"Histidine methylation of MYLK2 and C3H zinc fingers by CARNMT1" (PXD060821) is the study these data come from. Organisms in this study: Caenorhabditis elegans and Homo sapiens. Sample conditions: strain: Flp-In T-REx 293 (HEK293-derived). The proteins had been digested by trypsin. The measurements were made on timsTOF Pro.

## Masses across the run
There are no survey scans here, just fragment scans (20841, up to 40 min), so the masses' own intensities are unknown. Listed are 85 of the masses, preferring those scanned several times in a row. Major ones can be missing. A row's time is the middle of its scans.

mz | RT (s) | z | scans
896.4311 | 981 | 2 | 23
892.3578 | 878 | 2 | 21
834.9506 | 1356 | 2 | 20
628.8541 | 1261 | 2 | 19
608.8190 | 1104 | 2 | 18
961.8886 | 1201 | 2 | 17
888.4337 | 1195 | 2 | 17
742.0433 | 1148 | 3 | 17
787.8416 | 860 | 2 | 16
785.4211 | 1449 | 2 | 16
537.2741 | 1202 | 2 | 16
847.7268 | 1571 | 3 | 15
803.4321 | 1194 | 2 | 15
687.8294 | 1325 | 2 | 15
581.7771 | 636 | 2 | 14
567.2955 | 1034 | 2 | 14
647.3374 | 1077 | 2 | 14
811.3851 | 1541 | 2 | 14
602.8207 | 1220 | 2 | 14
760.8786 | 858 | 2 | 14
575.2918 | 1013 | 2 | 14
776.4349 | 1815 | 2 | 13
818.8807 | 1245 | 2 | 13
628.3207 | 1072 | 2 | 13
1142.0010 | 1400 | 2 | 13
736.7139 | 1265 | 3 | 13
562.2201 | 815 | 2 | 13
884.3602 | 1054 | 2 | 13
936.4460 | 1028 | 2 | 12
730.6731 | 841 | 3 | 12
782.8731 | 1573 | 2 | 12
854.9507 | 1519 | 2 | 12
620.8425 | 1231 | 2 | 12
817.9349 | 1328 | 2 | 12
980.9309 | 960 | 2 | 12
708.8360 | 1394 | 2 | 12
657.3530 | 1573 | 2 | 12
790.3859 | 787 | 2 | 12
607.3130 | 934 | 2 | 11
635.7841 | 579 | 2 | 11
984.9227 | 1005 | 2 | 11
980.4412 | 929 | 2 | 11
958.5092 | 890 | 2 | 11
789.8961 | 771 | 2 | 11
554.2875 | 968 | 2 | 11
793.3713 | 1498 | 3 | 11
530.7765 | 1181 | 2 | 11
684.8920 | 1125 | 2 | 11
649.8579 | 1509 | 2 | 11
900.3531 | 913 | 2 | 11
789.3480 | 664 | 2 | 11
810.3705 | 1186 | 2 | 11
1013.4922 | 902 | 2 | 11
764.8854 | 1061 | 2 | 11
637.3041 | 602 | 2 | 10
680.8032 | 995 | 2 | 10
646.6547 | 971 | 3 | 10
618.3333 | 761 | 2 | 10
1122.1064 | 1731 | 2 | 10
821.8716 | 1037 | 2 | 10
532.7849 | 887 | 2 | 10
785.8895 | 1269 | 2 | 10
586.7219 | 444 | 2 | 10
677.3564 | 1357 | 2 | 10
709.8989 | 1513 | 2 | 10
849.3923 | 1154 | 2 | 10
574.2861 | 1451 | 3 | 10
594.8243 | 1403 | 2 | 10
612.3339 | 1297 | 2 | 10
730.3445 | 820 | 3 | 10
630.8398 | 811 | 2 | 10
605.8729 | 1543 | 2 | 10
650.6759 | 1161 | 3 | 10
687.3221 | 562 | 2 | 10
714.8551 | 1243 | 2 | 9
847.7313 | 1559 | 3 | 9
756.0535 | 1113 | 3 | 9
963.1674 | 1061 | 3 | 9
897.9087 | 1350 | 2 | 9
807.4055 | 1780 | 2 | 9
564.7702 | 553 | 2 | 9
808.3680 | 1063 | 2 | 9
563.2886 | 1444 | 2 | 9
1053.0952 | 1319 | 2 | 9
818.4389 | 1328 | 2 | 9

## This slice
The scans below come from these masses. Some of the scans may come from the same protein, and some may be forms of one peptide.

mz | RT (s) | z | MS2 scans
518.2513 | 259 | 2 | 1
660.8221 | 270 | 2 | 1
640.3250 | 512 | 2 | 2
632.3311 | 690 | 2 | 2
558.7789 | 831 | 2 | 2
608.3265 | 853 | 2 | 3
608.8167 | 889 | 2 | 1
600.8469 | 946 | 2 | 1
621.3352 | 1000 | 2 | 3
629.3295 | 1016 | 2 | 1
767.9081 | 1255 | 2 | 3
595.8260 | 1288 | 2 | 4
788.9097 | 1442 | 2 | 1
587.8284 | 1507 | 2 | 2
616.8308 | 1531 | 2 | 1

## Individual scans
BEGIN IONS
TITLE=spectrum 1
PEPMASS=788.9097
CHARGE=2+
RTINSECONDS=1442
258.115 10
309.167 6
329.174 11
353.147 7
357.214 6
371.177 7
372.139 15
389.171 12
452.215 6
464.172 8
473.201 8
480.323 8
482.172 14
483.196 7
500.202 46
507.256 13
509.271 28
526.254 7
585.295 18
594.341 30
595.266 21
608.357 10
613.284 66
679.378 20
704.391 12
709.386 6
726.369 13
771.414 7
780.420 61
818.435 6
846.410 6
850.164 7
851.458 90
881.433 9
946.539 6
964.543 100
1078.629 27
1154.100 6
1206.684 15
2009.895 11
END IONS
Interpretation: (ac)-EAEQILATAVYQAK 0.90
Peak assignments:
int LATA 357.214
b3 372.139
b4 500.202
y4 509.271
y11-H2O++ 594.341
b5-H2O 595.266
b5 613.284
y6 679.378
b6 726.369
y7 780.420
y8 851.458
b8-NH3 881.433
y9-H2O 946.539
y9 964.543

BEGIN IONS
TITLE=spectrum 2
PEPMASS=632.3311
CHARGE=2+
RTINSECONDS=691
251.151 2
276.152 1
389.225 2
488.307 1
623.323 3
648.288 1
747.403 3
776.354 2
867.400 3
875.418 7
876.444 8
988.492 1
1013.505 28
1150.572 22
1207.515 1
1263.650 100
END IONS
Interpretation: IHHEMQVLEK 0.99
Peak assignments:
b2 251.151
y2 276.152
y4 488.307
prec-H2O++ 623.323
b5 648.288
y6 747.403
b6 776.354
b7 875.418
y7 876.444
b8 988.492
y8 1013.505
y9 1150.572
prec 1263.650

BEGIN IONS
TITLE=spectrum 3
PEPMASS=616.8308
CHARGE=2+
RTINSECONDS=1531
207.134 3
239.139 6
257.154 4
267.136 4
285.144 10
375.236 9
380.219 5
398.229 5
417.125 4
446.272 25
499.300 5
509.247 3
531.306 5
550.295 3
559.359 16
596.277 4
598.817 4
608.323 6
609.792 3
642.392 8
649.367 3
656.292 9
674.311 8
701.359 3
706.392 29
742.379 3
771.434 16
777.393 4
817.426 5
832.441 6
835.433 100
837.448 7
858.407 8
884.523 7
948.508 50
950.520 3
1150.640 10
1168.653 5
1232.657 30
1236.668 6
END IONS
Interpretation: (ac)-ELIEM(ox)LAISR 0.85 / other 0.15
Peak assignments:
a2 257.154
b2-H2O 267.136
b2 285.144
y3 375.236
b3-H2O 380.219
b3 398.229
y4 446.272
y9++ 531.306
y5 559.359
prec-NH3++ 608.323
y6-CH4SO 642.392
b5-H2O 656.292
b5 674.311
y6 706.392
y7-CH4SO 771.434
y7-H2O 817.426
y7 835.433
y8-CH4SO 884.523
y8 948.508
prec 1232.657

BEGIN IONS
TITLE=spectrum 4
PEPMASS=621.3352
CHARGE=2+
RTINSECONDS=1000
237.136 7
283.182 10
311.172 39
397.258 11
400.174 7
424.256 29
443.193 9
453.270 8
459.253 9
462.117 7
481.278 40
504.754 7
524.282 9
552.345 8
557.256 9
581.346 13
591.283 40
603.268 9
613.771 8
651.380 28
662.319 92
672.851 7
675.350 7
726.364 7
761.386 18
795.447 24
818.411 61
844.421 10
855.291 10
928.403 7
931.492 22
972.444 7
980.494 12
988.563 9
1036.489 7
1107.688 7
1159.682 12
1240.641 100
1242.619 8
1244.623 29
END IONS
Interpretation: (+26)-LGGGLGVAGGNSTR 0.40 / other 0.60
Peak assignments:
b4 311.172
b5 424.256
b6 481.278
y6 591.283
b8 651.380
y7 662.319
y8 761.386
y9 818.411
y10 931.492

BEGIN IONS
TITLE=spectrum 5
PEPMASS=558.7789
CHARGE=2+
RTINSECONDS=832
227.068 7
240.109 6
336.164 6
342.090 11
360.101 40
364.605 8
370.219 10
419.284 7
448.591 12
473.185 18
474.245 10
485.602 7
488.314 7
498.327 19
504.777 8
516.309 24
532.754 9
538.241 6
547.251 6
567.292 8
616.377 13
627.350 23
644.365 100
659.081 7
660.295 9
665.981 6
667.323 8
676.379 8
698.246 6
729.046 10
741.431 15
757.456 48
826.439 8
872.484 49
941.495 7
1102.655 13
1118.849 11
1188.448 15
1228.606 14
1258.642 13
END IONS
Interpretation: (ac)-DSDIQQLQK 0.90
Peak assignments:
b2-H2O 227.068
b3-H2O 342.090
b3 360.101
b4 473.185
y4 516.309
y5-NH3 627.350
y5 644.365
y6 757.456
y7 872.484
y8-H2O 941.495

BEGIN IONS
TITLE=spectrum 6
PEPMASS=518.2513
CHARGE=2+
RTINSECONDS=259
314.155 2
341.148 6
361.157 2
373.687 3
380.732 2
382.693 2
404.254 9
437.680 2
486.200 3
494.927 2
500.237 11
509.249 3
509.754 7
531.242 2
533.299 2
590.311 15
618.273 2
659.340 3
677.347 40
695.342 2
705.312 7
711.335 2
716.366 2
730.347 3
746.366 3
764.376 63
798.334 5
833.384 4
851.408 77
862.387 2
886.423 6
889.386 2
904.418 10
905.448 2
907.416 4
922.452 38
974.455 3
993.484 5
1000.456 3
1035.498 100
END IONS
Interpretation: (ac)-AASSSGEKEK 0.99
Peak assignments:
b4-H2O 341.148
y7-H2O++ 373.687
y7++ 382.693
y3 404.254
prec-H2O++ 509.249
y4 533.299
y5 590.311
y6-H2O 659.340
y6 677.347
y7-H2O 746.366
y7 764.376
y8-H2O 833.384
y8 851.408
b9 889.386
y9 922.452
prec 1035.498

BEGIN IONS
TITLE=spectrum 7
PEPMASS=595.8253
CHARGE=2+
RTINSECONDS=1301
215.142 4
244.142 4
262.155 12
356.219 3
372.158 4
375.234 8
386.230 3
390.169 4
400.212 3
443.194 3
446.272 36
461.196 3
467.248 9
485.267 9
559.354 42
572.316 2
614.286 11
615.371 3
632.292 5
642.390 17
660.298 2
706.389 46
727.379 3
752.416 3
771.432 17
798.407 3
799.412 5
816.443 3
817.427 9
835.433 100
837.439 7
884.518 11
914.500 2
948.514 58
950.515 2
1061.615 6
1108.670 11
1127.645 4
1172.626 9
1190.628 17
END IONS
Against scan 3, the neutral mass is about 42.01 Da lighter. The peaks in common include that scan's y3, y4, y5, y6, y7 and y8. Moved by the same mass: scan 3's b3 to 356.219, b5 to 632.292.
Interpretation: ELIEM(ox)LAISR 0.99
Peak assignments:
a2 215.142
y2-H2O 244.142
y2 262.155
b3 356.219
int IEM(ox)-H2O 372.158
y3 375.234
int IEM(ox) 390.169
y4 446.272
b4-H2O 467.248
b4 485.267
y5 559.354
b5-H2O 614.286
b5 632.292
y6-CH4SO 642.390
y6 706.389
b6-H2O 727.379
b7-CH4SO 752.416
y7-CH4SO 771.432
b7-H2O 798.407
y7-H2O 817.427
y7 835.433
y8-CH4SO 884.518
y8 948.514
y9 1061.615

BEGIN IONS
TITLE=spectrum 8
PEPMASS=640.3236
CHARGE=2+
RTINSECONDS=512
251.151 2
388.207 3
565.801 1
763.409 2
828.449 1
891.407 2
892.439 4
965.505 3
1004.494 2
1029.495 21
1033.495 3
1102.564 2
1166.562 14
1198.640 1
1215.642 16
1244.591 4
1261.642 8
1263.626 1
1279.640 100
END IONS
Relative to scan 2, this peptide measures about 15.99 Da heavier. Shared peaks include scan 2's b2. Moved by the same mass: that scan's b7 to 891.407, b8 to 1004.494, y7 to 892.439, y8 to 1029.495, y9 to 1166.562.
Interpretation: IHHEM(ox)QVLEK 0.99
Peak assignments:
b2 251.151
b3 388.207
y6 763.409
b7 891.407
y7 892.439
y8-CH4SO 965.505
b8 1004.494
y8 1029.495
y9-CH4SO 1102.564
y9 1166.562
prec 1279.640

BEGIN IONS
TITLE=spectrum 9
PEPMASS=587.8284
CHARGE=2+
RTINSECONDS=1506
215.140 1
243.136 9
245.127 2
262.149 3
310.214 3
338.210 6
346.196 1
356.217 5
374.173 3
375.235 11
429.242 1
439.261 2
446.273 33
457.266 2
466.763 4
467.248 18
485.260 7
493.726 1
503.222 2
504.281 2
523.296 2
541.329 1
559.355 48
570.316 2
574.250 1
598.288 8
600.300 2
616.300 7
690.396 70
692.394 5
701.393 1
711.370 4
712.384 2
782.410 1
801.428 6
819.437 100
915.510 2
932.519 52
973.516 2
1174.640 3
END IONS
Against scan 7, the neutral mass is about 15.99 Da lighter. Recurring here: that scan's b3, b4, y2, y3, y4 and y5. Moved by the same mass: scan 7's b5 to 616.300, y6 to 690.396, y7 to 819.437, y8 to 932.519.
Interpretation: ELIEMLAISR 0.99
Peak assignments:
a2 215.140
b2 243.136
y2-NH3 245.127
y2 262.149
b3-H2O 338.210
b3 356.217
int IEM 374.173
y3 375.235
y4-NH3 429.242
y4 446.273
a4 457.266
y8++ 466.763
b4-H2O 467.248
b4 485.260
y5 559.355
b5-H2O 598.288
b5 616.300
y6 690.396
b6-H2O 711.370
b7-H2O 782.410
y7-H2O 801.428
y7 819.437
y8 932.519
prec 1174.640

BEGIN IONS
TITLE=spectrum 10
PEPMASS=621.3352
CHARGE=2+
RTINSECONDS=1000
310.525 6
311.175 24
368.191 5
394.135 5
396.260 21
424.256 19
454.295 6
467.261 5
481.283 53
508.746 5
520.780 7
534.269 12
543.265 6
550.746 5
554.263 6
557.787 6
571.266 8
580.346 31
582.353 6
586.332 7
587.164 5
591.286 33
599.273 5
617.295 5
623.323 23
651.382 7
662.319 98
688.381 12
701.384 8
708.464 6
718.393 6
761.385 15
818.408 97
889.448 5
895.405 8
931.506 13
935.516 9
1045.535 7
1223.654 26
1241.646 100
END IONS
Interpretation: (+26)-LGGGLGVAGGNSTR 0.90
Peak assignments:
b4 311.175
a5 396.260
b5 424.256
b6 481.283
y5 534.269
y13-NH3++ 543.265
b7 580.346
y6 591.286
b8 651.382
y7 662.319
y8 761.385
y9 818.408
y10 931.506
y12 1045.535

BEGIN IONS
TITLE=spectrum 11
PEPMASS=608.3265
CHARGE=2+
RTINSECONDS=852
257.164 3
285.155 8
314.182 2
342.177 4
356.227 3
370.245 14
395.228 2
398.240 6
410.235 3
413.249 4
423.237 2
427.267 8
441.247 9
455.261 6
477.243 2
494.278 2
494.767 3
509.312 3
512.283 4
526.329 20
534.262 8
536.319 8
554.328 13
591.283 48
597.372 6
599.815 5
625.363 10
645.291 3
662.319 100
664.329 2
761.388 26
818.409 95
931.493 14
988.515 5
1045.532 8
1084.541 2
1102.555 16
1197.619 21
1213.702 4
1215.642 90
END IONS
Compared with scan 10, the neutral mass is about 26.02 Da lighter. Recurring here: scan 10's y5, y6, y7, y8, y9, y10 and y12. Shifted by that mass: that scan's b4 to 285.155, b5 to 398.240, b6 to 455.261, b7 to 554.328, b8 to 625.363.
Interpretation: LGGGLGVAGGNSTR 0.99
Peak assignments:
b4 285.155
a5 370.245
b5 398.240
a6 427.267
b6 455.261
y4 477.243
y5 534.262
b7-H2O 536.319
b7 554.328
y6 591.283
a8 597.372
prec-NH3++ 599.815
b8 625.363
y7-NH3 645.291
y7 662.319
y8 761.388
y9 818.409
y10 931.493
y11 988.515
y12 1045.532
y13-H2O 1084.541
y13 1102.555
prec 1215.642

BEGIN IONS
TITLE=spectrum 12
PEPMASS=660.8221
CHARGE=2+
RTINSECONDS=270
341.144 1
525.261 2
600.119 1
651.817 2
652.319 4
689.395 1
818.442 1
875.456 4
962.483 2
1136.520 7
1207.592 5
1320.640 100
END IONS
Against scan 6, the neutral mass is about 285.14 Da heavier. Shifted by that mass, divided by the ion's charge: scan 6's y3 to 689.395 (y5 here), y4 to 818.442 (y6 here), y5 to 875.456 (y7 here), y6 to 962.483 (y8 here), y7++ to 525.261 (y9++ here).
Interpretation: (ac)-AASSSGEKEKER 0.99
Peak assignments:
b4-H2O 341.144
y9++ 525.261
prec-H2O++ 651.817
prec-NH3++ 652.319
y5 689.395
y6 818.442
y7 875.456
y8 962.483
y11 1207.592
prec 1320.640

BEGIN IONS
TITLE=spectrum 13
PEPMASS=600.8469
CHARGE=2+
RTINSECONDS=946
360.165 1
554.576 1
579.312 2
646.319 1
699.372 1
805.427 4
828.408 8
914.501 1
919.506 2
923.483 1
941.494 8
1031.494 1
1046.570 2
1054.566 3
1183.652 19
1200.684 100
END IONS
Interpretation: (+26)-KGAISSEEIIK 0.85 / other 0.15
Peak assignments:
b7 699.372
y7 805.427
b8 828.408
b9-H2O 923.483
b9 941.494
y10 1046.570
b10 1054.566
prec 1200.684

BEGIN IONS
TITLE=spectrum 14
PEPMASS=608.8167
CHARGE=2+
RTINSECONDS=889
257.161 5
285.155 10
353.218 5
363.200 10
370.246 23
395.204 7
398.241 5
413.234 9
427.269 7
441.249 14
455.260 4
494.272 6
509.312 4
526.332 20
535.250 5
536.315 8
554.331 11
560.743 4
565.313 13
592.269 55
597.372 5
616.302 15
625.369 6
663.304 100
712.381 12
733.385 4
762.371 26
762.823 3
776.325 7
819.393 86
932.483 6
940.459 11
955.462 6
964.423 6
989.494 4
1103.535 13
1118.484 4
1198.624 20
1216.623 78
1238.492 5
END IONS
Against scan 11, the neutral mass is about 0.98 Da heavier. The peaks in common include that scan's b4, b5, b6, b7 and b8. Shifted by that mass: that scan's y5 to 535.250, y6 to 592.269, y7 to 663.304, y8 to 762.371, y9 to 819.393.
Interpretation: LGGGLGVAGGN(deam)STR 0.95
Peak assignments:
a4 257.161
b4 285.155
y3 363.200
a5 370.246
b5 398.241
a6 427.269
b6 455.260
a7 526.332
y5 535.250
b7-H2O 536.315
b7 554.331
y6 592.269
a8 597.372
b8 625.369
y7 663.304
y8 762.371
y9 819.393
y10 932.483
y11 989.494
y13 1103.535
prec 1216.623

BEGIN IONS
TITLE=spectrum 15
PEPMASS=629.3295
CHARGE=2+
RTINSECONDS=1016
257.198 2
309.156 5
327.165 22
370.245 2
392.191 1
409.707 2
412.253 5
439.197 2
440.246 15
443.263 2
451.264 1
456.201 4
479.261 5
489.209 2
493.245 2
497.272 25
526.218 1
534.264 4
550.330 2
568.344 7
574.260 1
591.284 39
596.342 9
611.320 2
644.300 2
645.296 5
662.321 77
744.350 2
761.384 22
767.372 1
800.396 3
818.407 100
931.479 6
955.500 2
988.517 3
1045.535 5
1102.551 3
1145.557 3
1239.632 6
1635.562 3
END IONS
Compared with scan 11, this peptide measures about 42.01 Da heavier. Shared peaks include that scan's y6, y7, y8, y9, y10, y11, y12 and y13. Moved by the same mass: that scan's b4 to 327.165, b5 to 440.246, b6 to 497.272, b7 to 596.342.
Interpretation: (ac)-LGGGLGVAGGNSTR 0.90
Peak assignments:
b4-H2O 309.156
b4 327.165
y9++ 409.707
a5 412.253
b5 440.246
b6-H2O 479.261
b6 497.272
y5 534.264
a7 568.344
y6-NH3 574.260
y6 591.284
b7 596.342
y7-H2O 644.300
y7-NH3 645.296
y7 662.321
y8-NH3 744.350
y8 761.384
y9-H2O 800.396
y9 818.407
y10 931.479
y11 988.517
y12 1045.535
y13 1102.551

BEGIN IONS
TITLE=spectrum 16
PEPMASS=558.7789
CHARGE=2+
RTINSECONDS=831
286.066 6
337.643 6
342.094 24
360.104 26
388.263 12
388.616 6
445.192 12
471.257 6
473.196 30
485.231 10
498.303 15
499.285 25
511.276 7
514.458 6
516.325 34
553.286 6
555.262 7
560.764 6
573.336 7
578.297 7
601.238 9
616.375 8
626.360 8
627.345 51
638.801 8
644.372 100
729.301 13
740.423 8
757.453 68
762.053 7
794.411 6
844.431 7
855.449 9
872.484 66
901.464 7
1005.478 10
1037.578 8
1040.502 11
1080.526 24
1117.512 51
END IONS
Same precursor as scan 5 and at about the same time. Recurring here: that scan's b3, b4, y5, y6 and y7.
Interpretation: (ac)-DSDIQQLQK 0.85 / other 0.15
Peak assignments:
b3-H2O 342.094
b3 360.104
y3 388.263
a4 445.192
y8-H2O++ 471.257
b4 473.196
y4-H2O 498.303
y4-NH3 499.285
b5 601.238
y5-NH3 627.345
y5 644.372
b6 729.301
y6-NH3 740.423
y6 757.453
y7-NH3 855.449
y7 872.484

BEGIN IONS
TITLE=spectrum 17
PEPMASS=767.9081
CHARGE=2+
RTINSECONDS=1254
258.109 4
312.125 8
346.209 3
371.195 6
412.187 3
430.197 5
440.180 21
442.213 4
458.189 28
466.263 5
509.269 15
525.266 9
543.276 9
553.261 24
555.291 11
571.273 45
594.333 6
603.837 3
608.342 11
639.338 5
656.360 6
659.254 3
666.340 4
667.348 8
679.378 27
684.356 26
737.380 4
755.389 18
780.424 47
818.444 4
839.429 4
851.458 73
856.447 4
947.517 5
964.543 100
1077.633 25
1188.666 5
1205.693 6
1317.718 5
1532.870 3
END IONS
Relative to scan 1, this peptide measures about 42.00 Da lighter. Shared peaks include scan 1's y4, y6, y7, y8 and y9. Moved by the same mass: that scan's b4 to 458.189, b5 to 571.273, b6 to 684.356.
Interpretation: EAEQILATAVYQAK 0.99
Peak assignments:
int EQ 258.109
y3 346.209
int EQI 371.195
a4 430.197
b4-H2O 440.180
b4 458.189
y4 509.269
a5 543.276
b5-H2O 553.261
b5 571.273
y5 608.342
a6 656.360
b6-H2O 666.340
y6 679.378
b6 684.356
b7-H2O 737.380
b7 755.389
y7 780.424
y8 851.458
b8 856.447
y9-NH3 947.517
y9 964.543
y10 1077.633
y11-NH3 1188.666
y11 1205.693
y12-NH3 1317.718

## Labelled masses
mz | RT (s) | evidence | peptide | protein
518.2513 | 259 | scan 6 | (ac)-AASSSGEKEK | MED4
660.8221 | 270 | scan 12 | (ac)-AASSSGEKEKER | MED4
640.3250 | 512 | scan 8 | IHHEM(ox)QVLEK | MED4
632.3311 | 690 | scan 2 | IHHEMQVLEK | MED4
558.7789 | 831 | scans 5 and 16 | (ac)-DSDIQQLQK | MED4
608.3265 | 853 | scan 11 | LGGGLGVAGGNSTR | MED4
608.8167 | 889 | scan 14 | LGGGLGVAGGN(deam)STR | MED4
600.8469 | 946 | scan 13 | (+26)-KGAISSEEIIK | MED4
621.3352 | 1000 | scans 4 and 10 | (+26)-LGGGLGVAGGNSTR | MED4
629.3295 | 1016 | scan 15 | (ac)-LGGGLGVAGGNSTR | MED4
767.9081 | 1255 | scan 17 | EAEQILATAVYQAK | MED4
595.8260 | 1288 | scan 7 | ELIEM(ox)LAISR | MED4
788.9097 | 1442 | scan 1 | (ac)-EAEQILATAVYQAK | MED4
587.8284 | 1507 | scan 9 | ELIEMLAISR | MED4
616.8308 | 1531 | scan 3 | (ac)-ELIEM(ox)LAISR | MED4

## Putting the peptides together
- Scans 1, 2, 3, 5, 6, 7, 8, 9, 10, 11, 12, 13, 14, 15, 16 and 17: 8 peptides of Mediator of RNA polymerase II transcription subunit 4 (MED4, Q9NPJ6, Homo sapiens). These scans cover residues 2-27, 43-52, 89-98, 104-112, 116-129 and 140-150 of its 270 residues. Scan 4 may belong here too.